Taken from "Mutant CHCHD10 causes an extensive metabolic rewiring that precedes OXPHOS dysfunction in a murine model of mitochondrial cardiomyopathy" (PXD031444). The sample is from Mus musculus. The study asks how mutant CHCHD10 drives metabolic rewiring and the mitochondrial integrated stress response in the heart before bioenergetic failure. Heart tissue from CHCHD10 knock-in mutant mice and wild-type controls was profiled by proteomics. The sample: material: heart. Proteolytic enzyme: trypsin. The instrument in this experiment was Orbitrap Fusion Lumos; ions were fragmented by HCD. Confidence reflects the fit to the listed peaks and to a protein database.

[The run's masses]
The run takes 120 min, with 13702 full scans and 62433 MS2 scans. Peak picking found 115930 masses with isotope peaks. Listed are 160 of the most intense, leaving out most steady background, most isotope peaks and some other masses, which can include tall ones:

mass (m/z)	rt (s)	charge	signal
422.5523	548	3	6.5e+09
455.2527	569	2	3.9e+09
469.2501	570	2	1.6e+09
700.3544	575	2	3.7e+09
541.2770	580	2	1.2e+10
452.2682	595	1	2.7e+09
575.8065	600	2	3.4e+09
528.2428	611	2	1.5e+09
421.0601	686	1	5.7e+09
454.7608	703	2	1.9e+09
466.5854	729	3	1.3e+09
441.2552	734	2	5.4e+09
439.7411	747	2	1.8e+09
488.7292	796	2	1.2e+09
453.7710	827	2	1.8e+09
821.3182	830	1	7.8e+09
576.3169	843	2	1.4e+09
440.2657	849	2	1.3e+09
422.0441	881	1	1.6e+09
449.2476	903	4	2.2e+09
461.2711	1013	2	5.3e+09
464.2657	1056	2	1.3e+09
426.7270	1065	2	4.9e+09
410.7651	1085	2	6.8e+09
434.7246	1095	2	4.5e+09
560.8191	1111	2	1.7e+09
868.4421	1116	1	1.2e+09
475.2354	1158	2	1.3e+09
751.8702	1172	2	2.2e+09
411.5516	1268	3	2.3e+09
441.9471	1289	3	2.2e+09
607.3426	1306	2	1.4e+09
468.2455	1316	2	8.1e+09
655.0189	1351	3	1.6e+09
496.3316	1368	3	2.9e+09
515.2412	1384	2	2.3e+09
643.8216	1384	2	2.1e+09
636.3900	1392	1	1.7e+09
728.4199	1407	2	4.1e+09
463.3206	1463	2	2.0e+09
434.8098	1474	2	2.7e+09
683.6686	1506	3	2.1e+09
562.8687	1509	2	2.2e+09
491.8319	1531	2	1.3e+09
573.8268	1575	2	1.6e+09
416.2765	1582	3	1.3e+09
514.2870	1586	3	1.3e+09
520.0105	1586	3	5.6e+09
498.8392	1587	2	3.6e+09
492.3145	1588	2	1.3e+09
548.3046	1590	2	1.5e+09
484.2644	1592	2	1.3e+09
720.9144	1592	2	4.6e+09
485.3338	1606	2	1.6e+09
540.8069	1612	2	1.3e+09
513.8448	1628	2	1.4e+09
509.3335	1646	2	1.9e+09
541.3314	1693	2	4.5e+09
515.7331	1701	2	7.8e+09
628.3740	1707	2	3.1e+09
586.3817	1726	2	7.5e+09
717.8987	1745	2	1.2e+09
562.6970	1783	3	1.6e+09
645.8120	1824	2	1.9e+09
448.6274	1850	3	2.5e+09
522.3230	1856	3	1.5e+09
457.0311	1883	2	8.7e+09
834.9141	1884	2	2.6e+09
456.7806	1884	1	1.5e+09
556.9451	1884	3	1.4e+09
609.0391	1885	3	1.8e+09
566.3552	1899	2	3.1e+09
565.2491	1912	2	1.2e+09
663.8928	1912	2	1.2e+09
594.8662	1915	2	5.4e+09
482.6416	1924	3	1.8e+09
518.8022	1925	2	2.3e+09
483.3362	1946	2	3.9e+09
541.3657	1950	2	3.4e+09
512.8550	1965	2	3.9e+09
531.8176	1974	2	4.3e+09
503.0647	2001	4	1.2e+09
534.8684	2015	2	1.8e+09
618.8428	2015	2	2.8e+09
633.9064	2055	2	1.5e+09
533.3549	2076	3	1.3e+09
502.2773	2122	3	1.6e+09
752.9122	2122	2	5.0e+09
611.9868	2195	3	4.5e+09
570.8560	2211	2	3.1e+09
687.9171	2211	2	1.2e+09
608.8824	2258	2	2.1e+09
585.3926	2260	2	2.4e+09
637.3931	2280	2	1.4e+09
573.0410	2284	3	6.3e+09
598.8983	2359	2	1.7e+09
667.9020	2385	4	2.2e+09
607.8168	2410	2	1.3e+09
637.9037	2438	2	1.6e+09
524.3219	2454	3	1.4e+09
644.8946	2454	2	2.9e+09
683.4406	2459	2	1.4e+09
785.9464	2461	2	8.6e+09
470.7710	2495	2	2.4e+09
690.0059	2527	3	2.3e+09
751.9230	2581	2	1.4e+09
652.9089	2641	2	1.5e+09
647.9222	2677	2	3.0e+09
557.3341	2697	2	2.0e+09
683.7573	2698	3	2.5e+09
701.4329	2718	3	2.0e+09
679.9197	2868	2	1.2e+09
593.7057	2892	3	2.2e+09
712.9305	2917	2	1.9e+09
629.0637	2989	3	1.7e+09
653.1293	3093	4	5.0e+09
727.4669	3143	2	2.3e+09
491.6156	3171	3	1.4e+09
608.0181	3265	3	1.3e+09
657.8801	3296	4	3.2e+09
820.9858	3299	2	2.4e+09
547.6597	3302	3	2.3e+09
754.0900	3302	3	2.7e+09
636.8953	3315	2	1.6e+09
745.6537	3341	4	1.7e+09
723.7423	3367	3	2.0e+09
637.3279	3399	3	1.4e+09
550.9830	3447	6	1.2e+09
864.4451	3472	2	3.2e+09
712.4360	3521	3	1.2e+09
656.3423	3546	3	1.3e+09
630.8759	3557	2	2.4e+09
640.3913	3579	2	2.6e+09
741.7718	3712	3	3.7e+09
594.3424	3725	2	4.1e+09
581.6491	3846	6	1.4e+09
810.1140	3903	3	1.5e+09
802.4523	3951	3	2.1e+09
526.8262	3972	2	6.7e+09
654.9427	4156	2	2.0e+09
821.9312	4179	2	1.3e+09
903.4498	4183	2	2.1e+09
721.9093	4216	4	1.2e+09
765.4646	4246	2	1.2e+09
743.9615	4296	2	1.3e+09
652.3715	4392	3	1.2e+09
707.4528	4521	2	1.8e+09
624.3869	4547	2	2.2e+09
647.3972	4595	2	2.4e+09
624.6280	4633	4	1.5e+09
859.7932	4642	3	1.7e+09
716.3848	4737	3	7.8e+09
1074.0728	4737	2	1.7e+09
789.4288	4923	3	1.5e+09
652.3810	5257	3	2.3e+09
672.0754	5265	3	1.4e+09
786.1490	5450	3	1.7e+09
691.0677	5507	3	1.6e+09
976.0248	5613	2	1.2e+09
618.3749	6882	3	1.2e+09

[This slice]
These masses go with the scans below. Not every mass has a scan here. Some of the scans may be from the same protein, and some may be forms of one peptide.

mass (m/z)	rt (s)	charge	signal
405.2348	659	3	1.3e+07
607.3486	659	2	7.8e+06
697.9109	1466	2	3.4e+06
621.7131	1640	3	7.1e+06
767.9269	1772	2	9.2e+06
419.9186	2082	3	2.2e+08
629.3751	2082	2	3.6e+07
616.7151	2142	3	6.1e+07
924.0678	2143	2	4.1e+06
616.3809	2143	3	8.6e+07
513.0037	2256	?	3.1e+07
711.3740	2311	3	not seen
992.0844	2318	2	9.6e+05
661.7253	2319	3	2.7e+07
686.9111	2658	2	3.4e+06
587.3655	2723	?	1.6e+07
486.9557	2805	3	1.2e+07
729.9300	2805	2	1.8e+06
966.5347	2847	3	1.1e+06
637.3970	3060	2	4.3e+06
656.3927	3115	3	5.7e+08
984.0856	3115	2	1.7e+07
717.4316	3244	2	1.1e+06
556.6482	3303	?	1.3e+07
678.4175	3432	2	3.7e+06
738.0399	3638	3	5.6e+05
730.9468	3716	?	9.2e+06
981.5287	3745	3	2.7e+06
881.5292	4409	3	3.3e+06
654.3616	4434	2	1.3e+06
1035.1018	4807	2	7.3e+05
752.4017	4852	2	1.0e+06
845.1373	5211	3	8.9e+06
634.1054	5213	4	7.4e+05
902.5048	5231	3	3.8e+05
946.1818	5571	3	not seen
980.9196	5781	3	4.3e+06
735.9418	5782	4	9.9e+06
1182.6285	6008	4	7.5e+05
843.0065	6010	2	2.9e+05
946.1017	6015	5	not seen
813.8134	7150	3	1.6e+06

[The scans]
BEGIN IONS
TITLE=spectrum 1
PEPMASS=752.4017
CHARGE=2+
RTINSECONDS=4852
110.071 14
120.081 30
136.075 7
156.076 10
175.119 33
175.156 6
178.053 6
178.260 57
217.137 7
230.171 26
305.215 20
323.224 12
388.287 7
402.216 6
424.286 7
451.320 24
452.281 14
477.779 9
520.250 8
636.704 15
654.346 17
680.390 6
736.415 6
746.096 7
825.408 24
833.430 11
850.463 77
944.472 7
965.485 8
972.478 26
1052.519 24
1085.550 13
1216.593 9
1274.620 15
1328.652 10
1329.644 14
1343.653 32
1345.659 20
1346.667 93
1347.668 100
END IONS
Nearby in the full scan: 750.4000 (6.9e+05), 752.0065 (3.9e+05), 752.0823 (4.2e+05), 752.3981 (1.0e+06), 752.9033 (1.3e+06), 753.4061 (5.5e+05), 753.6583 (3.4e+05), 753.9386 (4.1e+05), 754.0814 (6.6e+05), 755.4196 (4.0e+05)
Matched peaks:
175.119,y1 +R
736.415,y6
850.463,y7 +N
965.485,y8 +D
1052.519,y9 +S
452.281,b1 +[TMTpro]-F
654.346,b3 +SD
825.408,b5 +NG
972.478,b6 +F
1085.550,b7 +L
1216.593,b8 +M
402.216,y3-NH3
833.430,y7-NH3
424.286,a1
120.081,F immonium
305.215,whole tag
Peptide call: [TMTpro]-FSDNGFLMIR
How sure: almost certain, 99%
Protein: Beta-mannosidase (Manba, Q8K2I4)

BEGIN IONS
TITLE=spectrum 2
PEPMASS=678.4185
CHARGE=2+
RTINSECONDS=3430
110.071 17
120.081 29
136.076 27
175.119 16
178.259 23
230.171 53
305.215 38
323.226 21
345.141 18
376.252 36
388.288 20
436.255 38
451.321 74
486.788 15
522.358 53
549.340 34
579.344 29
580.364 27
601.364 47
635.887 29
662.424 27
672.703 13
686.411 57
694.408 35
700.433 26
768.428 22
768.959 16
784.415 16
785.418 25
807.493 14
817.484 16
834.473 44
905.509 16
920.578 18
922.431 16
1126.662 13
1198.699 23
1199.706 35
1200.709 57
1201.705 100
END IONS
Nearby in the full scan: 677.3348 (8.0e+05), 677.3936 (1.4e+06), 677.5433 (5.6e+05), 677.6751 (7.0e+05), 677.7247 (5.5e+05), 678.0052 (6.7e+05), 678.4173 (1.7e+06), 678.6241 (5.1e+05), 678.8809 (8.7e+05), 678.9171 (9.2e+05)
Matched peaks:
451.321,y1 +K[TMTpro]
522.358,y2 +A
694.408,y4 +GD
807.493,y5 +L
920.578,y6 +L
436.255,b1 +[TMTpro]-M
549.340,b2 +L
662.424,b3 +L
834.473,b5 +GD
905.509,b6 +A
305.215,whole tag
Peptide call: [TMTpro]-MLLGDAK[TMTpro]
How sure: almost certain, 99%
Protein: NAD(P) transhydrogenase, mitochondrial (Nnt, Q61941)

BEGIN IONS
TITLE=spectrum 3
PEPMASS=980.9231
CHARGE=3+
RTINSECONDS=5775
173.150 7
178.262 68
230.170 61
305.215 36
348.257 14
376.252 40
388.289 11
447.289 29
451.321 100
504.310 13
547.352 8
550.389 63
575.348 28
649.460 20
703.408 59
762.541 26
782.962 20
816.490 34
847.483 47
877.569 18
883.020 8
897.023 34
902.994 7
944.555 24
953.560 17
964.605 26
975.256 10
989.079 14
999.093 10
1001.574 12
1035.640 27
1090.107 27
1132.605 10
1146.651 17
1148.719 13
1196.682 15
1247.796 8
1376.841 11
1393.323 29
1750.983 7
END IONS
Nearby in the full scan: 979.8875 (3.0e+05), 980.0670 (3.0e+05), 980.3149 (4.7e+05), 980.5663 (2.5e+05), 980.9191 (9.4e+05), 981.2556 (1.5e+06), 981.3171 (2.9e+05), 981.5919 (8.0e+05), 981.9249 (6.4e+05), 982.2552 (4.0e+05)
Matched peaks:
451.321,y1 +K[TMTpro]
550.389,y2 +V
649.460,y3 +V
762.541,y4 +L
877.569,y5 +D
964.605,y6 +S
1035.640,y7 +A
1148.719,y8 +L
1247.796,y9 +V
1376.841,y10 +E
376.252,b1 +[TMTpro]-A
447.289,b2 +A
504.310,b3 +G
575.348,b4 +A
703.408,b5 +Q
816.490,b6 +I
944.555,b7 +Q
1001.574,b8 +G
1132.605,b9 +M
782.962,b10++ +K[TMTpro]
847.483,b11++ +E
897.023,b12++ +V
953.560,b13++ +L
989.079,b14++ +A
1090.107,b16++ +SD
1146.651,b17++ +L
348.257,a1
547.352,a4
305.215,whole tag
Peptide call: [TMTpro]-AAGAQIQGMK[TMTpro]EVLASDLVVK[TMTpro]
How sure: almost certain, 99%
Protein: NAD(P) transhydrogenase, mitochondrial (Nnt, Q61941)

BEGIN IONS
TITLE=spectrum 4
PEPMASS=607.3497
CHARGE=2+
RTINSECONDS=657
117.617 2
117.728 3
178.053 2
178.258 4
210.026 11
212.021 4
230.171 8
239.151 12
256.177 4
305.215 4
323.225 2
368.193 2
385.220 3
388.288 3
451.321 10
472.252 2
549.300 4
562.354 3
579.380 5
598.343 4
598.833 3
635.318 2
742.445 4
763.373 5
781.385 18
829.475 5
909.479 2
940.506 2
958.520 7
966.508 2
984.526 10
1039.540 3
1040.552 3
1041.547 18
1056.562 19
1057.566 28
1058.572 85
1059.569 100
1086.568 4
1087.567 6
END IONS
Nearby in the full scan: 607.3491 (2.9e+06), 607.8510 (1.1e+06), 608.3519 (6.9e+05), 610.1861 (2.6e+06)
Matched peaks:
451.321,y1 +K[TMTpro]
579.380,y2 +Q
742.445,y3 +Y
829.475,y4 +S
958.520,y5 +E
256.177,b2 +VR
385.220,b3 +E
472.252,b4 +S
635.318,b5 +Y
763.373,b6 +Q
562.354,y2-NH3
940.506,y5-H2O
549.300,y6-NH3++
239.151,b2-NH3
368.193,b3-NH3
598.343,precursor-H2O++
598.833,precursor-NH3++
305.215,whole tag
Peptide call: VRESYQK[TMTpro]
How sure: almost certain, 99%
Protein: NAD(P) transhydrogenase, mitochondrial (Nnt, Q61941)

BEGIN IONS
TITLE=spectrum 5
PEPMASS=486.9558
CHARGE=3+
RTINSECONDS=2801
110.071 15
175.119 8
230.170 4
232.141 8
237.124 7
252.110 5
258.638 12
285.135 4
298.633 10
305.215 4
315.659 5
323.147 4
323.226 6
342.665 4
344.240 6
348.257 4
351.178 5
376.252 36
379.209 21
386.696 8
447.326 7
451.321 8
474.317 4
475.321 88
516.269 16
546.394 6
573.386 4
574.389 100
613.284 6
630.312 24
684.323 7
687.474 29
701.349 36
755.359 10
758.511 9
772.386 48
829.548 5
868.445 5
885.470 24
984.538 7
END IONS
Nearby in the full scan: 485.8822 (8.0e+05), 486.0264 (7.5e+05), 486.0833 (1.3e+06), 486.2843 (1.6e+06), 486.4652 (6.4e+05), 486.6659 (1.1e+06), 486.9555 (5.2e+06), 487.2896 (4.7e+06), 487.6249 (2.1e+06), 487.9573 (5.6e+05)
Matched peaks:
175.119,y1 +R
232.141,y2 +G
379.209,y3 +F
516.269,y4 +H
258.638,y4++
630.312,y5 +N
315.659,y5++
701.349,y6 +A
351.178,y6++
772.386,y7 +A
386.696,y7++
885.470,y8 +L
984.538,y9 +V
376.252,b1 +[TMTpro]-A
475.321,b2 +V
574.389,b3 +V
687.474,b4 +L
758.511,b5 +A
829.548,b6 +A
613.284,y5-NH3
684.323,y6-NH3
342.665,y6-NH3++
755.359,y7-NH3
868.445,y8-NH3
348.257,a1
447.326,a2
546.394,a3
252.110,internal-NH
285.135,internal-HF
323.147,internal-ANH
110.071,H immonium
305.215,whole tag
Peptide call: [TMTpro]-AVVLAANHFGR
How sure: almost certain, 99%
Protein: NAD(P) transhydrogenase, mitochondrial (Nnt, Q61941)

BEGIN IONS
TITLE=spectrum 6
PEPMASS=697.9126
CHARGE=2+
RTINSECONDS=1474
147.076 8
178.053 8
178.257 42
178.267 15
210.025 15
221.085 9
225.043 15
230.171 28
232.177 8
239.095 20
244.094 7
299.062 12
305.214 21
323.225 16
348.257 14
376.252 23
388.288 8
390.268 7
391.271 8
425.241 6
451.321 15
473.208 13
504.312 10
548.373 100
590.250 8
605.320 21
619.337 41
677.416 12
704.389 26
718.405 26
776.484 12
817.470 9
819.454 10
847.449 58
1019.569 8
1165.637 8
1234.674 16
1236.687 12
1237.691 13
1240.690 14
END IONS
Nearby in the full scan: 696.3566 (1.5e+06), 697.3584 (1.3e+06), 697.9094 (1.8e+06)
Matched peaks:
451.321,y1 +K[TMTpro]
548.373,y2 +P
677.416,y3 +E
776.484,y4 +V
1019.569,y6 +QD
376.252,b1 +[TMTpro]-A
504.312,b2 +Q
619.337,b3 +D
718.405,b4 +V
847.449,b5 +E
348.257,a1
819.454,a5
244.094,internal-QD
305.214,whole tag
Peptide call: [TMTpro]-AQDVEPK[TMTpro]
How sure: almost certain, 99%
Protein: Tensin-1 (Tns1, E9Q0S6)

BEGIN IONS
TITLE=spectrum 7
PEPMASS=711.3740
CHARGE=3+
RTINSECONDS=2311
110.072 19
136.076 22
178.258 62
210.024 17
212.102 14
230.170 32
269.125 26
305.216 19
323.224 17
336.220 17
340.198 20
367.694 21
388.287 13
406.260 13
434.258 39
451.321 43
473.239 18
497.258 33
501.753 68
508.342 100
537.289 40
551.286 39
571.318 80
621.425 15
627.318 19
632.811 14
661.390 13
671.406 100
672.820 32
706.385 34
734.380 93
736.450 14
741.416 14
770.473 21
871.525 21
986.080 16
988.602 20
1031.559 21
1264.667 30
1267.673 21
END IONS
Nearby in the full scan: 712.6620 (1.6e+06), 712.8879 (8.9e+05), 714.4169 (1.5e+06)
Matched peaks:
451.321,y1 +K[TMTpro]
508.342,y2 +G
671.406,y3 +Y
770.473,y4 +V
871.525,y5 +T
1031.559,y6 +C[Carbamidomethyl]
434.258,b1 +[TMTpro]-E
571.318,b2 +H
734.380,b3 +Y
367.694,b3++
473.239,b5++ +PN
501.753,b6++ +G
551.286,b7++ +V
672.820,b9-H2O++
406.260,a1
706.385,a3
212.102,internal-PN
269.125,internal-PNG
110.072,H immonium
136.076,Y immonium
305.216,whole tag
Peptide call: [TMTpro]-EHYPNGVC[Carbamidomethyl]TVYGK[TMTpro]
How sure: almost certain, 99%
Protein: F-actin-capping protein subunit alpha-2 (Capza2, P47754)

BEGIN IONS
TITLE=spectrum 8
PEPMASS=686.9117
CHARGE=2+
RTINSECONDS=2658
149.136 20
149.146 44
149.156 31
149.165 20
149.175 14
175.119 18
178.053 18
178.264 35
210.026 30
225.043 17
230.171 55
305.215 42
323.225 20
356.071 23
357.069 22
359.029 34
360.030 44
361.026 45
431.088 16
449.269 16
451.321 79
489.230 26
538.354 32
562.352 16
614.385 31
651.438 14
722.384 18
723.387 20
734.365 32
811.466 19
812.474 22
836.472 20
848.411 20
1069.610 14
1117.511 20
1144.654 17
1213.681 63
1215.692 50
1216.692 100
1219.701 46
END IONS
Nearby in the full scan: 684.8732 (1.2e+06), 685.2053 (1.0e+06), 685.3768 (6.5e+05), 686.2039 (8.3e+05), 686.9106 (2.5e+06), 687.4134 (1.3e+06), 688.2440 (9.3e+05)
Matched peaks:
451.321,y1 +K[TMTpro]
538.354,y2 +S
651.438,y3 +L
811.466,y4 +C[Carbamidomethyl]
449.269,b2 +[TMTpro]-GS
562.352,b3 +I
722.384,b4 +C[Carbamidomethyl]
305.215,whole tag
Peptide call: [TMTpro]-GSIC[Carbamidomethyl]LSK[TMTpro]
How sure: almost certain, 99%
Protein: Ceramide transfer protein (Cert1, Q9EQG9)

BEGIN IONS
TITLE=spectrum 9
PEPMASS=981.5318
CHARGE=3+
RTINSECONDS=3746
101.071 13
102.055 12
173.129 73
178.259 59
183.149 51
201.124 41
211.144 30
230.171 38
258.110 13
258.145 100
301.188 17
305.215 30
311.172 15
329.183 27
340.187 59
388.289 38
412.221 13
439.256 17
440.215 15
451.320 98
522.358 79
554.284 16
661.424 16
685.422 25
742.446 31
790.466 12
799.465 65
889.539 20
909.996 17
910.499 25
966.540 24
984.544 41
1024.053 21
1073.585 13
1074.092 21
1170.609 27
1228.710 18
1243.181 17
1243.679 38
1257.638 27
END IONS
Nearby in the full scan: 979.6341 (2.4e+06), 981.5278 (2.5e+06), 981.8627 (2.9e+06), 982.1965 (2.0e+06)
Matched peaks:
451.320,y1 +K[TMTpro]
522.358,y2 +A
685.422,y3 +Y
742.446,y4 +G
799.465,y5 +G
984.544,y7 +GQ
1170.609,y9 +GE
1257.638,y10 +S
909.996,y12++ +K[TMTpro]E
966.540,y13++ +L
1024.053,y14++ +D
1073.585,y15++ +V
1243.181,y18++ +PLE
201.124,b2 +SL
258.145,b3 +G
329.183,b4 +A
910.499,y6-NH3
311.172,b4-H2O
440.215,b5-H2O
173.129,a2
301.188,a4
183.149,internal-PL-CO
211.144,internal-PL
258.110,internal-GAE
340.187,internal-EPL
439.256,internal-PLEV
554.284,internal-PLEVD
661.424,internal-DLK[TMTpro]
790.466,internal-DLK[TMTpro]E
101.071,Q immonium
102.055,E immonium
305.215,whole tag
1074.092,y15++ M+1
1243.679,y18++ M+1
Peptide call: SLGAEPLEVDLK[TMTpro]ESGEGQGGYAK[TMTpro]
How sure: almost certain, 99%
Protein: NAD(P) transhydrogenase, mitochondrial (Nnt, Q61941)

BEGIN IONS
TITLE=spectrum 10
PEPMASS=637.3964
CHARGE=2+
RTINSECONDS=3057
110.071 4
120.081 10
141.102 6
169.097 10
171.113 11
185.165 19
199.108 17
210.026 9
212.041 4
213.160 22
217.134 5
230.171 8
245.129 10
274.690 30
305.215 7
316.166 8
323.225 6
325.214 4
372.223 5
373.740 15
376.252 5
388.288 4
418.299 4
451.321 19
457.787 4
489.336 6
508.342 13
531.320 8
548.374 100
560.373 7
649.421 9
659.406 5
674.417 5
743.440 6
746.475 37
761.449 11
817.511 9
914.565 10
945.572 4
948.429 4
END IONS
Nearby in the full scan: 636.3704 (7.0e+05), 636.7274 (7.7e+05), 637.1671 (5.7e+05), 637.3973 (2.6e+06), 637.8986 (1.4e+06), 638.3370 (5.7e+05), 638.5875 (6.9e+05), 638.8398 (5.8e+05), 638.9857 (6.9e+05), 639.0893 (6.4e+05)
Matched peaks:
451.321,y1 +K[TMTpro]
548.374,y2 +P
649.421,y3 +T
746.475,y4 +P
373.740,y4++
817.511,y5 +A
914.565,y6 +P
457.787,y6++
531.320,y7++ +F
213.160,b2 +VI
185.165,a2
141.102,internal-PA-CO
169.097,internal-PA
171.113,internal-PT-CO
199.108,internal-PT
217.134,internal-FP-CO
245.129,internal-FP
316.166,internal-FPA
120.081,F immonium
305.215,whole tag
Peptide call: VIFPAPTPK[TMTpro]
How sure: almost certain, 99%
Protein: NAD(P) transhydrogenase, mitochondrial (Nnt, Q61941)

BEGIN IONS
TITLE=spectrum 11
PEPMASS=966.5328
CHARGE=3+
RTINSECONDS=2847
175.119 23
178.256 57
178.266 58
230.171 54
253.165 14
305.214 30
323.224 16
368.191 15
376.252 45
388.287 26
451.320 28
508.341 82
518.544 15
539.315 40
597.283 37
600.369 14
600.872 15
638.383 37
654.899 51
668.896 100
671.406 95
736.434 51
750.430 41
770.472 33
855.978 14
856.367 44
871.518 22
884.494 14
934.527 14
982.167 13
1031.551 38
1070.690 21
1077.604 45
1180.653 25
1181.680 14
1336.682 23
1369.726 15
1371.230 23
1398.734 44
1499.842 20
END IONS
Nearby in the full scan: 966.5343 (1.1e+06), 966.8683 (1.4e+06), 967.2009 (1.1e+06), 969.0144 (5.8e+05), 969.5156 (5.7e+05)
Compared with scan 7, this peptide measures about 765.48 Da heavier. The peaks in common include scan 7's y1, y2, y3, y4, y5 and y6. Moved by the same mass, divided by the ion's charge: scan 7's b3 to 1499.842 (b7 here), b3++ to 750.430 (b7++ here), b5++ to 855.978 (b9++ here), b6++ to 884.494 (b10++ here).
Matched peaks:
451.320,y1 +K[TMTpro]
508.341,y2 +G
671.406,y3 +Y
770.472,y4 +V
871.518,y5 +T
1031.551,y6 +C[Carbamidomethyl]
1398.734,y10
376.252,b1 +[TMTpro]-A
539.315,b2 +Y
638.383,b3 +V
1070.690,b4 +K[TMTpro]
600.369,b5++ +E
668.896,b6++ +H
1499.842,b7 +Y
750.430,b7++
855.978,b9++ +PN
884.494,b10++ +G
368.191,internal-PNGV
305.214,whole tag
600.872,b5++ M+1
Peptide call: [TMTpro]-AYVK[TMTpro]EHYPNGVC[Carbamidomethyl]TVYGK[TMTpro]
How sure: almost certain, 99%
Protein: F-actin-capping protein subunit alpha-2 (Capza2, P47754)

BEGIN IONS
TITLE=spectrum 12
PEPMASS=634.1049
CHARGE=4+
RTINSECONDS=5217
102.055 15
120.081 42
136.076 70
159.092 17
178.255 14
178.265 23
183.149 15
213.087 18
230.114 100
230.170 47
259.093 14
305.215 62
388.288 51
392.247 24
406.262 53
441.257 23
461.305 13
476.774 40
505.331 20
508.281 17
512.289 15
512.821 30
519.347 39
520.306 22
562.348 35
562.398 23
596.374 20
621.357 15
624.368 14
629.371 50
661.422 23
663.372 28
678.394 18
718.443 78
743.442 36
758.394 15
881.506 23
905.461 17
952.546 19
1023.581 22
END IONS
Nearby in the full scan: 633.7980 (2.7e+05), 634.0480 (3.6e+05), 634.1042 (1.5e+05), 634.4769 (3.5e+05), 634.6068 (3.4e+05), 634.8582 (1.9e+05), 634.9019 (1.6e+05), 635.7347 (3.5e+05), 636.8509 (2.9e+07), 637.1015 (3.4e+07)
Matched peaks:
230.114,y2 +PN
392.247,b1 +[TMTpro]-S
505.331,b2 +L
562.348,b3 +G
661.422,b4 +V
718.443,b5 +G
881.506,b6 +Y
952.546,b7 +A
1023.581,b8 +A
213.087,y2-NH3
743.442,internal-FYK[TMTpro]
120.081,F immonium
136.076,Y immonium
305.215,whole tag
Peptide call: [TMTpro]-SLGVGYAAVDNPIFYK[TMTpro]PN
How sure: almost certain, 99%
Protein: NAD(P) transhydrogenase, mitochondrial (Nnt, Q61941)

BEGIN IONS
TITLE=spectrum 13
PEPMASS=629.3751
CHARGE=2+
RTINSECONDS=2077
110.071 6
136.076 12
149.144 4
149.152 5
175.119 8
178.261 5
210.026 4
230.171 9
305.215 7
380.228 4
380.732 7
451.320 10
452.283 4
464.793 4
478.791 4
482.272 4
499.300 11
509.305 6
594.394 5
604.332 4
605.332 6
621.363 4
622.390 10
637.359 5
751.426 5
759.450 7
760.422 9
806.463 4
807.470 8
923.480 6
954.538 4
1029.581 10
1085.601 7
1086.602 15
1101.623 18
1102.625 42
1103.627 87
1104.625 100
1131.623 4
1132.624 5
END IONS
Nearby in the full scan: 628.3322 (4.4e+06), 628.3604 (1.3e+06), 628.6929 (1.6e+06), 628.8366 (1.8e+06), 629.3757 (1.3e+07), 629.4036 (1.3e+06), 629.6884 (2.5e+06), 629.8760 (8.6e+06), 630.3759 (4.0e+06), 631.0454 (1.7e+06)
Matched peaks:
175.119,y1 +R
499.300,y5
806.463,y8 +GIH
452.283,b1 +[TMTpro]-F
509.305,b2 +G
622.390,b3 +I
759.450,b4 +H
380.228,b4++
482.272,y5-NH3
594.394,a3
110.071,H immonium
305.215,whole tag
Peptide call: [TMTpro]-FGIHPVAGR
How sure: highly likely, 90%
Protein: NAD(P) transhydrogenase, mitochondrial (Nnt, Q61941)

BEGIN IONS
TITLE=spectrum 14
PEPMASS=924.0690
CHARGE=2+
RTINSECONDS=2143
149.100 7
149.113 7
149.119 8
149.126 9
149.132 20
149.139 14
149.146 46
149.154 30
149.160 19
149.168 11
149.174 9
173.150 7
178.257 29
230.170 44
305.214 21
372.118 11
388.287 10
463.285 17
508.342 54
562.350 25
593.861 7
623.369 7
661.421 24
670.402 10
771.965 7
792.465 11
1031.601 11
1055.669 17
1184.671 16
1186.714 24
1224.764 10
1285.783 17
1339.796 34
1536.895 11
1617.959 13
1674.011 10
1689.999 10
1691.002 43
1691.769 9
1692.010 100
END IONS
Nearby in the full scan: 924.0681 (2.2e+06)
Matched peaks:
508.342,y2 +GK[TMTpro]
623.369,y3 +D
1055.669,y4 +K[TMTpro]
1186.714,y5 +M
593.861,y5++
1285.783,y6 +V
463.285,b2 +[TMTpro]-GT
562.350,b3 +V
661.421,b4 +V
792.465,b5 +M
1224.764,b6 +K[TMTpro]
1339.796,b7 +D
670.402,b7++
305.214,whole tag
Peptide call: [TMTpro]-GTVVMK[TMTpro]DGK[TMTpro]
How sure: almost certain, 99%
Protein: NAD(P) transhydrogenase, mitochondrial (Nnt, Q61941)

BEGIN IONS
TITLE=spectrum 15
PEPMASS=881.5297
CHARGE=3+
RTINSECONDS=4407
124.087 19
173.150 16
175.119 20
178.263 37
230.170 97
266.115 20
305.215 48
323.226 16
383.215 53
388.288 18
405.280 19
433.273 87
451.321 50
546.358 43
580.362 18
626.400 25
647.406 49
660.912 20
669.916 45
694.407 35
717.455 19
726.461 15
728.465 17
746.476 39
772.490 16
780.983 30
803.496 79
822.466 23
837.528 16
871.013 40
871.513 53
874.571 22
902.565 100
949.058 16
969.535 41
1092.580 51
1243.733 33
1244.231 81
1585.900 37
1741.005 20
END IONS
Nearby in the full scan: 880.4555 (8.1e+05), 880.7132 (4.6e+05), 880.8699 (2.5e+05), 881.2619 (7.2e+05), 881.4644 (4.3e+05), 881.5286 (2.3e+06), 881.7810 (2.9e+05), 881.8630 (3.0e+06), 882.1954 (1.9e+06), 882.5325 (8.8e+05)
Matched peaks:
451.321,y1 +K[TMTpro]
580.362,y2 +E
694.407,y3 +N
822.466,y4 +Q
969.535,y5 +F
1741.005,y9
871.013,y9++
949.058,y11++ +GV
433.273,b1 +[TMTpro]-Q
546.358,b2 +L
647.406,b3 +T
746.476,b4 +V
803.496,b5 +G
902.565,b6 +V
780.983,b9++ +PK[TMTpro]E
837.528,b10++ +I
728.465,b4-H2O
405.280,a1
874.571,a6
772.490,internal-PK[TMTpro]EI
305.215,whole tag
871.513,y9++ M+1
Peptide call: [TMTpro]-QLTVGVPK[TMTpro]EIFQNEK[TMTpro]
How sure: almost certain, 99%
Protein: NAD(P) transhydrogenase, mitochondrial (Nnt, Q61941)

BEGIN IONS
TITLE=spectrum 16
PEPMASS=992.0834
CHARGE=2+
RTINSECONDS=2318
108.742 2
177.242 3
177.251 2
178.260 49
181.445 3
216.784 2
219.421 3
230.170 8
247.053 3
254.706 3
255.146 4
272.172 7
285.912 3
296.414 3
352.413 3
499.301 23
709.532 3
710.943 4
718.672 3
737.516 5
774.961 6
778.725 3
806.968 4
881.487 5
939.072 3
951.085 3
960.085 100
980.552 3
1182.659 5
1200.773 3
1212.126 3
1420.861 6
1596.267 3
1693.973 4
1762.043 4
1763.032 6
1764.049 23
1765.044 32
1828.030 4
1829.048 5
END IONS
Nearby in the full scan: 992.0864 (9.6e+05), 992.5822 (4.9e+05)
Matched peaks:
272.172,y2 +PR
499.301,y4 +QV
737.516,b1 +[TMTpro]-K[TMTpro]
806.968,b9++
255.146,y2-NH3
881.487,y8-CH4SO
980.552,y9-CH4SO
1420.861,b8-CH4SO
1693.973,b10-H2O
709.532,a1
960.085,precursor-CH4SO++
Peptide call: [TMTpro]-K[TMTpro]TTVLAM[Oxidation]DQVPR
How sure: highly likely, 90%
Protein: NAD(P) transhydrogenase, mitochondrial (Nnt, Q61941)

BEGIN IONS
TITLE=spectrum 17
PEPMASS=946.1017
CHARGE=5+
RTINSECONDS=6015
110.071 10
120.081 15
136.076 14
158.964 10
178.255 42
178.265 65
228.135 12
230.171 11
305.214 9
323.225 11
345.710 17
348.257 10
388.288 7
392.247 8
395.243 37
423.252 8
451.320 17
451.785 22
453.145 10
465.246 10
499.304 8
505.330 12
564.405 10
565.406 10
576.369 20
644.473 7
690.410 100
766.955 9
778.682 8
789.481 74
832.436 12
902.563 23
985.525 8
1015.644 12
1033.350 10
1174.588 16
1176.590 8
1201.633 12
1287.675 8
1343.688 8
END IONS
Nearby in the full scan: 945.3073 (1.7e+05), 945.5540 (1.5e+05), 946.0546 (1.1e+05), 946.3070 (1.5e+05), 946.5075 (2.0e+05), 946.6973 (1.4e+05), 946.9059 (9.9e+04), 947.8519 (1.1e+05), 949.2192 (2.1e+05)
Matched peaks:
832.436,y7
1174.588,y10 +NLD
1287.675,y11 +I
392.247,b1 +[TMTpro]-S
505.330,b2 +L
576.369,b3 +A
690.410,b4 +N
789.481,b5 +V
902.563,b6 +I
1015.644,b7 +L
228.135,internal-IN
110.071,H immonium
136.076,Y immonium
305.214,whole tag
Peptide call: [TMTpro]-SLANVILGGYGTTSTAGGK[TMTpro]PMEISGTHTEINLDNAVEMIR
How sure: highly likely, 90%
Protein: NAD(P) transhydrogenase, mitochondrial (Nnt, Q61941)

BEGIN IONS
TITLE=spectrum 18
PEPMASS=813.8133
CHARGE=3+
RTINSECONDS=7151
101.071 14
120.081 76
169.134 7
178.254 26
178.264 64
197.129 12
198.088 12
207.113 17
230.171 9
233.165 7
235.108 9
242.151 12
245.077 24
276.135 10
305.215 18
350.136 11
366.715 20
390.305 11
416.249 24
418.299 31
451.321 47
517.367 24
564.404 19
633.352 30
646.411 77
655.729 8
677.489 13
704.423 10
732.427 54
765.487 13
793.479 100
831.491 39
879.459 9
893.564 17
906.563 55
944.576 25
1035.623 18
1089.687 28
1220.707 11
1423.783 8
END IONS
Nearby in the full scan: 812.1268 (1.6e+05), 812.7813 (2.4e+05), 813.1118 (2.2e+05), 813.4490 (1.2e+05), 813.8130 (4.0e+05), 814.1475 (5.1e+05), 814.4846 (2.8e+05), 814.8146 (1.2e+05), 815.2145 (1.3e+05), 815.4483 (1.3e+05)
Matched peaks:
451.321,y1 +K[TMTpro]
564.404,y2 +L
677.489,y3 +L
893.564,y5 +SE
1089.687,y7 +PV
633.352,b4
732.427,b5 +V
831.491,b6 +V
944.576,b7 +L
704.423,a5
101.071,Q immonium
120.081,F immonium
305.215,whole tag
Peptide call: [TMTpro]-AGEAVVLFQMPVSELLK[TMTpro]
How sure: almost certain, 99%
Protein: Beta-mannosidase (Manba, Q8K2I4)

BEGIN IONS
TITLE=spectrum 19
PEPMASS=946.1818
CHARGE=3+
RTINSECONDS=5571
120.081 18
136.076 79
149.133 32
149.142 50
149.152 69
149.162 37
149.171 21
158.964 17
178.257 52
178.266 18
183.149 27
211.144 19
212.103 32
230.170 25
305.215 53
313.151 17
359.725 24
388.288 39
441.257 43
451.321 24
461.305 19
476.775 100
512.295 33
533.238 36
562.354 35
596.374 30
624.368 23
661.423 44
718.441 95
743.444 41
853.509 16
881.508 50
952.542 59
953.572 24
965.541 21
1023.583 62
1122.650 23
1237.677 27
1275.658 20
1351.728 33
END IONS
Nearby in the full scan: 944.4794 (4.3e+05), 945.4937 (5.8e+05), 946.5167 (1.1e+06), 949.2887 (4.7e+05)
Relative to scan 12, this peptide measures about 303.13 Da heavier. Shared peaks include that scan's b3, b4, b5, b6, b7 and b8. Moved by the same mass: scan 12's y2 to 533.238 (y5 here).
Matched peaks:
533.238,y5
965.541,y6 +K[TMTpro]
1275.658,y8 +FY
562.354,b3 +[TMTpro]-SLG
661.423,b4 +V
718.441,b5 +G
881.508,b6 +Y
952.542,b7 +A
1023.583,b8 +A
1122.650,b9 +V
1237.677,b10 +D
1351.728,b11 +N
853.509,a6
183.149,internal-PI-CO
211.144,internal-PI
212.103,internal-NP
313.151,internal-PNT
596.374,internal-YK[TMTpro]
743.444,internal-FYK[TMTpro]
120.081,F immonium
136.076,Y immonium
305.215,whole tag
Peptide call: [TMTpro]-SLGVGYAAVDNPIFYK[TMTpro]PNTAM
How sure: almost certain, 99%
Protein: NAD(P) transhydrogenase, mitochondrial (Nnt, Q61941)

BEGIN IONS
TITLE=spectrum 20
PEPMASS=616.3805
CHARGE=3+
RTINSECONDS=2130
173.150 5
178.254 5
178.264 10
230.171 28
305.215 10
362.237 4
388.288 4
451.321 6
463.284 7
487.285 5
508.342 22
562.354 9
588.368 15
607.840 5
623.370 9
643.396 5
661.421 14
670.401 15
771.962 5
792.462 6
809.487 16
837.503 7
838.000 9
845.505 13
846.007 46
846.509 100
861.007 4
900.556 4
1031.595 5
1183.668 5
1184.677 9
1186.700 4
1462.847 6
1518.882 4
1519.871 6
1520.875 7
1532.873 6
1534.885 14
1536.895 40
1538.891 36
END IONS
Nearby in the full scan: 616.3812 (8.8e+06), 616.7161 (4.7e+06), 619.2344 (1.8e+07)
The same neutral mass as scan 14, in a different charge state and at about the same time. Shared peaks include that scan's b2, b3, b4, b5, b7++, y2 and y3.
Matched peaks:
451.321,y1 +K[TMTpro]
508.342,y2 +G
623.370,y3 +D
643.396,y6++ +VMK[TMTpro]
362.237,b1 +[TMTpro]-G
463.284,b2 +T
562.354,b3 +V
661.421,b4 +V
792.462,b5 +M
670.401,b7++ +K[TMTpro]D
305.215,whole tag
Peptide call: [TMTpro]-GTVVMK[TMTpro]DGK[TMTpro]
How sure: almost certain, 99%
Protein: NAD(P) transhydrogenase, mitochondrial (Nnt, Q61941)

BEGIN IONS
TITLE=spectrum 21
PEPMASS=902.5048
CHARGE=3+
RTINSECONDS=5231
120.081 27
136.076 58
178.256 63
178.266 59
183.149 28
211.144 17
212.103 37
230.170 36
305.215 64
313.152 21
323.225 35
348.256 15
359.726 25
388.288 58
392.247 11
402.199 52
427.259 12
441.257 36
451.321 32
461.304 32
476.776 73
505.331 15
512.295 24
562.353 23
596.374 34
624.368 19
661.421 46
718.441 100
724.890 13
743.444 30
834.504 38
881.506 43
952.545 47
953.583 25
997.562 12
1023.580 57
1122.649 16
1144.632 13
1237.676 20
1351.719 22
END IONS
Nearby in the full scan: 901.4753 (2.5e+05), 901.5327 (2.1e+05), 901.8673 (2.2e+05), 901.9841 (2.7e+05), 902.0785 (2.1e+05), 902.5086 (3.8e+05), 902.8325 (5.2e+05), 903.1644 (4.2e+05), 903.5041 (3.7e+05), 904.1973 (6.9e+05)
Relative to scan 19, this peptide measures about 131.03 Da lighter. Recurring here: that scan's b4, b5, b6, b7, b8, b9, b10 and b11. Moved by the same mass: scan 19's y5 to 402.199 (y4 here), y6 to 834.504 (y5 here), y8 to 1144.632 (y7 here).
Matched peaks:
402.199,y4
834.504,y5 +K[TMTpro]
997.562,y6 +Y
1144.632,y7 +F
392.247,b1 +[TMTpro]-S
505.331,b2 +L
562.353,b3 +G
661.421,b4 +V
718.441,b5 +G
881.506,b6 +Y
952.545,b7 +A
1023.580,b8 +A
1122.649,b9 +V
1237.676,b10 +D
1351.719,b11 +N
183.149,internal-PI-CO
211.144,internal-PI
212.103,internal-NP
313.152,internal-PNT
596.374,internal-YK[TMTpro]
743.444,internal-FYK[TMTpro]
953.583,internal-PIFYK[TMTpro]
120.081,F immonium
136.076,Y immonium
305.215,whole tag
Peptide call: [TMTpro]-SLGVGYAAVDNPIFYK[TMTpro]PNTA
How sure: almost certain, 99%
Protein: NAD(P) transhydrogenase, mitochondrial (Nnt, Q61941)

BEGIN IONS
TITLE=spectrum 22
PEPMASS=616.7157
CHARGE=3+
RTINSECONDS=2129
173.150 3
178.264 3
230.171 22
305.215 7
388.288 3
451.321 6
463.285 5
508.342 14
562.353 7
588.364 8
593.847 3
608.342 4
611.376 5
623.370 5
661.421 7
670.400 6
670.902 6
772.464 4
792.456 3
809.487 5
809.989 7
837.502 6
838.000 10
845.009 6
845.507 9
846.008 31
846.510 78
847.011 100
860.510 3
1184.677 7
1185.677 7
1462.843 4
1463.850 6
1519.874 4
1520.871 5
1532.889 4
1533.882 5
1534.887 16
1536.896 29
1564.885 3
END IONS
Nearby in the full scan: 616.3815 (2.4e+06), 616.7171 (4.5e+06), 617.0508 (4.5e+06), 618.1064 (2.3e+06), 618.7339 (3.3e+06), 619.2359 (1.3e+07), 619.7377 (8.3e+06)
Matched peaks:
451.321,y1 +K[TMTpro]
508.342,y2 +G
623.370,y3 +D
463.285,b2 +[TMTpro]-GT
562.353,b3 +V
661.421,b4 +V
792.456,b5 +M
670.400,b7++ +K[TMTpro]D
305.215,whole tag
670.902,b7++ M+1
Peptide call: [TMTpro]-GTVVMK[TMTpro]DGK[TMTpro] with an M+1 precursor
How sure: highly likely, 90%
Protein: NAD(P) transhydrogenase, mitochondrial (Nnt, Q61941)

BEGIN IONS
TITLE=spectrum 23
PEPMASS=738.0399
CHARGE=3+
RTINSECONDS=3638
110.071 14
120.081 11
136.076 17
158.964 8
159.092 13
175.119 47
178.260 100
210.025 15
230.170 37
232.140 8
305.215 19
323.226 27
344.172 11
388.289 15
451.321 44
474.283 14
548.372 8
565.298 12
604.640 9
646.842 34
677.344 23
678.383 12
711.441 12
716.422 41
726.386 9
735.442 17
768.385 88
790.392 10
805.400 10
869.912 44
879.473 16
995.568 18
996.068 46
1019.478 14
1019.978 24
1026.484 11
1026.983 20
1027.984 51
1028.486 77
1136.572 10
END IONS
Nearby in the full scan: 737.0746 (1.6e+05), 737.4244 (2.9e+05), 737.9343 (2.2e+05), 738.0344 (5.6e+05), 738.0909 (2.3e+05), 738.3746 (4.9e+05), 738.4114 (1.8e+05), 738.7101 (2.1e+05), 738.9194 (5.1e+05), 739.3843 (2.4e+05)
Matched peaks:
175.119,y1 +R
474.283,y3 +LW
879.473,y6 +LYE
1136.572,y8 +QE
646.842,y9++ +R
768.385,y12++ +GAD
677.344,b3 +[TMTpro]-QED
805.400,b5 +GA
869.912,b12++
344.172,y2-NH3
136.076,Y immonium
159.092,W immonium
305.215,whole tag
Peptide call: [TMTpro]-QEDGADRQELYELWR
How sure: almost certain, 99%
Protein: Superkiller complex protein 3 (Skic3, F8VPK0)

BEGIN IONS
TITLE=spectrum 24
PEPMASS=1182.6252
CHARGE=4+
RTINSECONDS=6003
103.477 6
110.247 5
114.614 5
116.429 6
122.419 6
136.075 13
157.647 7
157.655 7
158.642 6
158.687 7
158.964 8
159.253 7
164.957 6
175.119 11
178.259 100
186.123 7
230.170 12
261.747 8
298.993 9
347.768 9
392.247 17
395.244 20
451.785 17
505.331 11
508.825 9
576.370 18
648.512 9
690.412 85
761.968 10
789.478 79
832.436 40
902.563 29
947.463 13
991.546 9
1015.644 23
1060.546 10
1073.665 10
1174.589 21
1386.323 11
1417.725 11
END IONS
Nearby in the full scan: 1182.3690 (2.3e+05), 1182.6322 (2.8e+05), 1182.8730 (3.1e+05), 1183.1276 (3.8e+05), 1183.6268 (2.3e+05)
Matched peaks:
175.119,y1 +R
832.436,y7
947.463,y8 +D
1060.546,y9 +L
1174.589,y10 +N
392.247,b1 +[TMTpro]-S
505.331,b2 +L
576.370,b3 +A
690.412,b4 +N
789.478,b5 +V
902.563,b6 +I
1015.644,b7 +L
136.075,Y immonium
Peptide call: [TMTpro]-SLANVILGGYGTTSTAGGK[TMTpro]PMEISGTHTEINLDNAVEMIR with an M+1 precursor
How sure: highly likely, 90%
Protein: NAD(P) transhydrogenase, mitochondrial (Nnt, Q61941)

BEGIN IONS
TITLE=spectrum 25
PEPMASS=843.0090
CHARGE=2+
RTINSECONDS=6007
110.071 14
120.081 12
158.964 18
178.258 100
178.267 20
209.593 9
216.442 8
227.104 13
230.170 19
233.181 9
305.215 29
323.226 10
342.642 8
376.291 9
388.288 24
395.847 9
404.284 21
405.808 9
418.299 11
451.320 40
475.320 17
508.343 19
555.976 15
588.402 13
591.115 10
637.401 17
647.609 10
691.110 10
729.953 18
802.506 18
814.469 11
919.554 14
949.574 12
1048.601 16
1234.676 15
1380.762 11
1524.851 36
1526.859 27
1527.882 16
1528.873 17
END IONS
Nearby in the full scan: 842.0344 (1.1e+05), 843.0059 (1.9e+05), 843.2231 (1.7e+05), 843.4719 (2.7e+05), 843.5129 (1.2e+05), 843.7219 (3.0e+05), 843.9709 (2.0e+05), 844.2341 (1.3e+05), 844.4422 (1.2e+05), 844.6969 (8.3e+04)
Matched peaks:
451.320,y1 +K[TMTpro]
508.343,y2 +G
404.284,b1 +[TMTpro]-V
475.320,b2 +A
588.402,b3 +L
802.506,b5 +VD
949.574,b6 +F
1234.676,b9 +LDG
376.291,a1
120.081,F immonium
305.215,whole tag
Peptide call: [TMTpro]-VALVDFLDGK[TMTpro]
How sure: almost certain, 99%
Protein: Superkiller complex protein 3 (Skic3, F8VPK0)

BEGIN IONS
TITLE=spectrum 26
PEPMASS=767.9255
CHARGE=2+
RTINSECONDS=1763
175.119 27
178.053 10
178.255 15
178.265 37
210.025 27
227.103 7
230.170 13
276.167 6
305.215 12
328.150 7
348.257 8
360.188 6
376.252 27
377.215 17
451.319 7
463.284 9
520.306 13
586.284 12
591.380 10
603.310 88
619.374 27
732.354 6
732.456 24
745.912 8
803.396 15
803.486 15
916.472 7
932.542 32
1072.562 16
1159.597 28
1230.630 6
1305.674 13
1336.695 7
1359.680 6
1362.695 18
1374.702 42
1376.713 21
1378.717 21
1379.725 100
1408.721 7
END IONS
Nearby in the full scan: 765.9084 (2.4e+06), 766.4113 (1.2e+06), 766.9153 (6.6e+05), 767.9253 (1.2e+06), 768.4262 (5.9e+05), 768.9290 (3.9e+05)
Matched peaks:
175.119,y1 +R
276.167,y2 +T
377.215,y3 +T
603.310,y5 +PE
732.354,y6 +E
803.396,y7 +A
916.472,y8 +I
1072.562,y10 +GV
1159.597,y11 +S
376.252,b1 +[TMTpro]-A
463.284,b2 +S
520.306,b3 +G
619.374,b4 +V
732.456,b5 +I
932.542,b7 +AE
360.188,y3-NH3
586.284,y5-NH3
348.257,a1
591.380,a4
227.103,internal-EP
328.150,internal-PET
305.215,whole tag
Peptide call: [TMTpro]-ASGVIAEPETTR
How sure: almost certain, 99%
Protein: Protein phosphatase Mn(2+)-dependent 1K (Ppm1k, Q8BXN7)

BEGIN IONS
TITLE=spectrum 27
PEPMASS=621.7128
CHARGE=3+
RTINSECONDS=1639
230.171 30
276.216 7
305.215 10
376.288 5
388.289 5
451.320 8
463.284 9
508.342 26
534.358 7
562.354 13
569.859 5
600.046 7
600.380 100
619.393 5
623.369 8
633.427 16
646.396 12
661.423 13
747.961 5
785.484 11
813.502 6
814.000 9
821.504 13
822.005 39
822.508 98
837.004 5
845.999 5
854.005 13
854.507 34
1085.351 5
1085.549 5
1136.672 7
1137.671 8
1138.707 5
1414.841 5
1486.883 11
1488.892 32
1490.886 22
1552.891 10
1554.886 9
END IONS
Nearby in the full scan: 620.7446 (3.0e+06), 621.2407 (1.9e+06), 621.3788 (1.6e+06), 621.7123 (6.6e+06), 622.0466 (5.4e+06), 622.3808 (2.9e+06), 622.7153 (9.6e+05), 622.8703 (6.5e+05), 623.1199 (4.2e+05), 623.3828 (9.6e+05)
Against scan 14, the neutral mass is about 15.99 Da heavier. The peaks in common include scan 14's b2, b3, b4, y2 and y3.
Matched peaks:
451.320,y1 +K[TMTpro]
508.342,y2 +G
623.369,y3 +D
463.284,b2 +[TMTpro]-GT
562.354,b3 +V
661.423,b4 +V
1138.707,y5-CH4SO
534.358,a3
633.427,a4
600.380,precursor-CH4SO+++
305.215,whole tag
Peptide call: [TMTpro]-GTVVM[Oxidation]K[TMTpro]DGK[TMTpro]
How sure: highly likely, 90%
Protein: NAD(P) transhydrogenase, mitochondrial (Nnt, Q61941)

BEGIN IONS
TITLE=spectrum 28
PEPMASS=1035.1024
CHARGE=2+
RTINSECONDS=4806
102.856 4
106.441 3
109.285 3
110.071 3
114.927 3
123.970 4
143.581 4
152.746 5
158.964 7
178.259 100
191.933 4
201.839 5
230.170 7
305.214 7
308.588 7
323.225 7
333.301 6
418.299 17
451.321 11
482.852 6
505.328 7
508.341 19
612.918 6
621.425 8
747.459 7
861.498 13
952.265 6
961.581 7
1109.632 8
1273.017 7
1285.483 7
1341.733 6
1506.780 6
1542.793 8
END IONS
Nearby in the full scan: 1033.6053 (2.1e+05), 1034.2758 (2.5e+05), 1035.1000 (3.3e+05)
Matched peaks:
451.321,y1 +K[TMTpro]
508.341,y2 +G
621.425,y3 +I
1109.632,y8
418.299,b1 +[TMTpro]-I
505.328,b2 +S
747.459,b4 +LE
861.498,b5 +N
305.214,whole tag
Peptide call: [TMTpro]-ISLENVGC[Carbamidomethyl]ASLIGK[TMTpro]
How sure: almost certain, 99%
Protein: Protein phosphatase Mn(2+)-dependent 1K (Ppm1k, Q8BXN7)

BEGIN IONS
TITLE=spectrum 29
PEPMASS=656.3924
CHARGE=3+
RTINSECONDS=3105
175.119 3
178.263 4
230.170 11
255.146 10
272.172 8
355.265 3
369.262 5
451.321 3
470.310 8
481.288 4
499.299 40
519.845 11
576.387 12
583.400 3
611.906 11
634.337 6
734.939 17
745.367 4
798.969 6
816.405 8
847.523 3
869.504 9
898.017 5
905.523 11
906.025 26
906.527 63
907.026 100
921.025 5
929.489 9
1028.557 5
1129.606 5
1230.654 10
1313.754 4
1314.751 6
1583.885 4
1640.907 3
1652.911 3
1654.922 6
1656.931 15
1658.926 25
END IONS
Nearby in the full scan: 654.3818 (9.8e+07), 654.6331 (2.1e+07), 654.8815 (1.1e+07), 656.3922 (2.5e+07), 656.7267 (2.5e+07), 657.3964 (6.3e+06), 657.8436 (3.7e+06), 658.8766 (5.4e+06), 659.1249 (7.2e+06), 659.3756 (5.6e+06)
Against scan 16, the neutral mass is about 16.00 Da lighter. The peaks in common include scan 16's y2 and y4. Moved by the same mass, divided by the ion's charge: scan 16's b9++ to 798.969.
Matched peaks:
175.119,y1 +R
272.172,y2 +P
499.299,y4 +QV
745.367,y6 +MD
816.405,y7 +A
929.489,y8 +L
1028.557,y9 +V
1129.606,y10 +T
1230.654,y11 +T
369.262,b1++ +[TMTpro]-K[TMTpro]
470.310,b3++ +TT
519.845,b4++ +V
576.387,b5++ +L
611.906,b6++ +A
734.939,b8++ +MD
798.969,b9++ +Q
255.146,y2-NH3
481.288,y4-H2O
Peptide call: [TMTpro]-K[TMTpro]TTVLAMDQVPR
How sure: almost certain, 99%
Protein: NAD(P) transhydrogenase, mitochondrial (Nnt, Q61941)

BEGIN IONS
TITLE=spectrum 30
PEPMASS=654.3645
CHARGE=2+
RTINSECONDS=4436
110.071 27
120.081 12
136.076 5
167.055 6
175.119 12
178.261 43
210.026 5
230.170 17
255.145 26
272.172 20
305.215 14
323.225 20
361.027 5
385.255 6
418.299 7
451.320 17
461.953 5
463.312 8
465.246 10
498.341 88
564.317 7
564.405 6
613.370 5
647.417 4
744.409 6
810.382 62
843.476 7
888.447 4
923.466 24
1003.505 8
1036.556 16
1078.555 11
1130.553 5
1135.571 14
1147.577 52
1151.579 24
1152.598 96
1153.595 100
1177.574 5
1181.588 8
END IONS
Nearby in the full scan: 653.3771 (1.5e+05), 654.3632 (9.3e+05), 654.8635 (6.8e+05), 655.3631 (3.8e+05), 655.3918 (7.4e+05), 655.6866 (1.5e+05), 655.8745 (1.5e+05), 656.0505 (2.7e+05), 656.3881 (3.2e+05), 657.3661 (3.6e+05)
Matched peaks:
175.119,y1 +R
272.172,y2 +P
385.255,y3 +L
498.341,y4 +L
613.370,y5 +D
744.409,y6 +M
843.476,y7 +V
465.246,b1 +[TMTpro]-C[Carbamidomethyl]
564.317,b2 +V
810.382,b4 +MD
923.466,b5 +L
1036.556,b6 +L
255.145,y2-NH3
305.215,whole tag
Peptide call: [TMTpro]-C[Carbamidomethyl]VMDLLPR
How sure: almost certain, 99%
Protein: Protein phosphatase Mn(2+)-dependent 1K (Ppm1k, Q8BXN7)

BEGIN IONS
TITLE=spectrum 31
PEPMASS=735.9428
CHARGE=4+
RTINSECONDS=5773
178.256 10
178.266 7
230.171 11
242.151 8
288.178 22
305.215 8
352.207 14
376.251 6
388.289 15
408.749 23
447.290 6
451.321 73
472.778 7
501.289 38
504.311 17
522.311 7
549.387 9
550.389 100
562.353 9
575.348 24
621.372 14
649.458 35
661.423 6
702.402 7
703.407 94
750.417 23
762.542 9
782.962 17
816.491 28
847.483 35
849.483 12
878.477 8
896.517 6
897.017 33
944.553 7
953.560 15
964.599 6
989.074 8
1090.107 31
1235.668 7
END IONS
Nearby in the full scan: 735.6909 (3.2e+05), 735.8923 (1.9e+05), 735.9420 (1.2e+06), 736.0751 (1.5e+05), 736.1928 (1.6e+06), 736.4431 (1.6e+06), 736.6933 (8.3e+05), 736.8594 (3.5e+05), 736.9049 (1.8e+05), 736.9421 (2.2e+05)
Same neutral mass as scan 3, at another charge and at about the same time. Shared peaks include scan 3's b13++, b14++, b16++, y1, y2, y3, y4 and y6.
Matched peaks:
451.321,y1 +K[TMTpro]
550.389,y2 +V
649.458,y3 +V
762.542,y4 +L
964.599,y6 +SD
376.251,b1 +[TMTpro]-A
447.290,b2 +A
504.311,b3 +G
575.348,b4 +A
703.407,b5 +Q
816.491,b6 +I
944.553,b7 +Q
782.962,b10++ +GMK[TMTpro]
847.483,b11++ +E
897.017,b12++ +V
953.560,b13++ +L
989.074,b14++ +A
1090.107,b16++ +SD
242.151,internal-QI
562.353,internal-K[TMTpro]E
621.372,internal-GMK[TMTpro]
661.423,internal-K[TMTpro]EV
750.417,internal-GMK[TMTpro]E
305.215,whole tag
Peptide call: [TMTpro]-AAGAQIQGMK[TMTpro]EVLASDLVVK[TMTpro]
How sure: almost certain, 99%
Protein: NAD(P) transhydrogenase, mitochondrial (Nnt, Q61941)

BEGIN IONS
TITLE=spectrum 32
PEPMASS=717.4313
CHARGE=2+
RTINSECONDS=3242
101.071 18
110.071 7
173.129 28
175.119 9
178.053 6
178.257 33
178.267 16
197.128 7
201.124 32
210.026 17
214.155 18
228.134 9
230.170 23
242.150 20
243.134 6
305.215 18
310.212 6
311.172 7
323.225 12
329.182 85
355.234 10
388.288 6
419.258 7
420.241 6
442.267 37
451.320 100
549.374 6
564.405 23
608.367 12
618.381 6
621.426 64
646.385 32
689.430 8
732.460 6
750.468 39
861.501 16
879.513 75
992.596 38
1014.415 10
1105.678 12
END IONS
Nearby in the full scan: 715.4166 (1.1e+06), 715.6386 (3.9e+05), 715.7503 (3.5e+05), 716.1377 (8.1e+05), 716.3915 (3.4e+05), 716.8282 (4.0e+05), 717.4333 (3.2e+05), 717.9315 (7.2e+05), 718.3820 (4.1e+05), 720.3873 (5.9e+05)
Matched peaks:
451.320,y1 +K[TMTpro]
564.405,y2 +I
621.426,y3 +G
750.468,y4 +E
879.513,y5 +E
992.596,y6 +I
1105.678,y7 +L
201.124,b2 +TV
329.182,b3 +Q
442.267,b4 +L
732.460,y4-H2O
861.501,y5-H2O
608.367,y8-H2O++
311.172,b3-H2O
173.129,a2
214.155,internal-QL-CO
228.134,internal-VQ
242.150,internal-QL
243.134,internal-IE
355.234,internal-QLI
101.071,Q immonium
305.215,whole tag
Peptide call: TVQLIEEGIK[TMTpro]
How sure: almost certain, 99%
Protein: Beta-mannosidase (Manba, Q8K2I4)

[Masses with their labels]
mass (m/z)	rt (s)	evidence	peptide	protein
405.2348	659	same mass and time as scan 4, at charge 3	VRESYQK[TMTpro]	Nnt
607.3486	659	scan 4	VRESYQK[TMTpro]	Nnt
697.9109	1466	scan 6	[TMTpro]-AQDVEPK[TMTpro]	Tns1
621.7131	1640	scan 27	[TMTpro]-GTVVM[Oxidation]K[TMTpro]DGK[TMTpro]	Nnt
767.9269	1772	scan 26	[TMTpro]-ASGVIAEPETTR	Ppm1k
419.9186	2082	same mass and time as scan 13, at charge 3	[TMTpro]-FGIHPVAGR	Nnt
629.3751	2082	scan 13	[TMTpro]-FGIHPVAGR	Nnt
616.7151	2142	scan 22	[TMTpro]-GTVVMK[TMTpro]DGK[TMTpro] with an M+1 precursor	Nnt
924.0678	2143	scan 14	[TMTpro]-GTVVMK[TMTpro]DGK[TMTpro]	Nnt
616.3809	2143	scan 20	[TMTpro]-GTVVMK[TMTpro]DGK[TMTpro]	Nnt
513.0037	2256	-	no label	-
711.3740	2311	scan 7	[TMTpro]-EHYPNGVC[Carbamidomethyl]TVYGK[TMTpro]	Capza2
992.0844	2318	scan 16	[TMTpro]-K[TMTpro]TTVLAM[Oxidation]DQVPR	Nnt
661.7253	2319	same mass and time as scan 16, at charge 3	[TMTpro]-K[TMTpro]TTVLAM[Oxidation]DQVPR	Nnt
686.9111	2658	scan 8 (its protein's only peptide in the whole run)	[TMTpro]-GSIC[Carbamidomethyl]LSK[TMTpro]	Cert1 (rests on one peptide)
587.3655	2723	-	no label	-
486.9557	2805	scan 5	[TMTpro]-AVVLAANHFGR	Nnt
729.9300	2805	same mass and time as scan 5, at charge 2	[TMTpro]-AVVLAANHFGR	Nnt
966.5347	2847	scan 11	[TMTpro]-AYVK[TMTpro]EHYPNGVC[Carbamidomethyl]TVYGK[TMTpro]	Capza2
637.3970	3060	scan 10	VIFPAPTPK[TMTpro]	Nnt
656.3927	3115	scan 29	[TMTpro]-K[TMTpro]TTVLAMDQVPR	Nnt
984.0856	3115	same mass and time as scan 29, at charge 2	[TMTpro]-K[TMTpro]TTVLAMDQVPR	Nnt
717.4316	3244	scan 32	TVQLIEEGIK[TMTpro]	Manba
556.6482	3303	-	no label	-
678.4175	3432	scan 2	[TMTpro]-MLLGDAK[TMTpro]	Nnt
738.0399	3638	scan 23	[TMTpro]-QEDGADRQELYELWR	Skic3
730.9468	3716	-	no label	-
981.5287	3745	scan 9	SLGAEPLEVDLK[TMTpro]ESGEGQGGYAK[TMTpro]	Nnt
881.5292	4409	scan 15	[TMTpro]-QLTVGVPK[TMTpro]EIFQNEK[TMTpro]	Nnt
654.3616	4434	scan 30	[TMTpro]-C[Carbamidomethyl]VMDLLPR	Ppm1k
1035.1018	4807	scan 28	[TMTpro]-ISLENVGC[Carbamidomethyl]ASLIGK[TMTpro]	Ppm1k
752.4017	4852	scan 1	[TMTpro]-FSDNGFLMIR	Manba
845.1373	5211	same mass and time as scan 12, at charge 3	[TMTpro]-SLGVGYAAVDNPIFYK[TMTpro]PN	Nnt
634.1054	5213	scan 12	[TMTpro]-SLGVGYAAVDNPIFYK[TMTpro]PN	Nnt
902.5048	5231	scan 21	[TMTpro]-SLGVGYAAVDNPIFYK[TMTpro]PNTA	Nnt
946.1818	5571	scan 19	[TMTpro]-SLGVGYAAVDNPIFYK[TMTpro]PNTAM	Nnt
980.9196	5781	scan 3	[TMTpro]-AAGAQIQGMK[TMTpro]EVLASDLVVK[TMTpro]	Nnt
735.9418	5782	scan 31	[TMTpro]-AAGAQIQGMK[TMTpro]EVLASDLVVK[TMTpro]	Nnt
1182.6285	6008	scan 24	[TMTpro]-SLANVILGGYGTTSTAGGK[TMTpro]PMEISGTHTEINLDNAVEMIR with an M+1 precursor	Nnt
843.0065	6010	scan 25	[TMTpro]-VALVDFLDGK[TMTpro]	Skic3
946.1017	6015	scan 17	[TMTpro]-SLANVILGGYGTTSTAGGK[TMTpro]PMEISGTHTEINLDNAVEMIR	Nnt
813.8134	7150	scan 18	[TMTpro]-AGEAVVLFQMPVSELLK[TMTpro]	Manba

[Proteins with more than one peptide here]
- Scans 1, 18 and 32: 3 peptides of Beta-mannosidase (Manba, Q8K2I4). These scans cover residues 325-334, 743-759 and 839-848 of its 879 residues.
- Scans 2, 3, 4, 5, 9, 10, 12, 13, 14, 15, 16, 17, 19, 20, 21, 22, 24, 27, 29 and 31: 14 peptides of NAD(P) transhydrogenase, mitochondrial (Nnt, Q61941). These scans cover residues 56-70, 108-127, 171-182, 203-213, 268-290, 425-442, 883-922, 960-968, 1044-1070 and 1080-1086 of its 1086 residues.
- Scans 7 and 11: 2 peptides of F-actin-capping protein subunit alpha-2 (Capza2, P47754). These scans cover residues 130-146 of its 286 residues.
- Scans 23 and 25: 2 peptides of Superkiller complex protein 3 (Skic3, F8VPK0). These scans cover residues 147-161 and 682-691 of its 1563 residues.
- Scans 26, 28 and 30: 3 peptides of Protein phosphatase Mn(2+)-dependent 1K (Ppm1k, Q8BXN7). These scans cover residues 90-103, 145-152 and 271-282 of its 372 residues.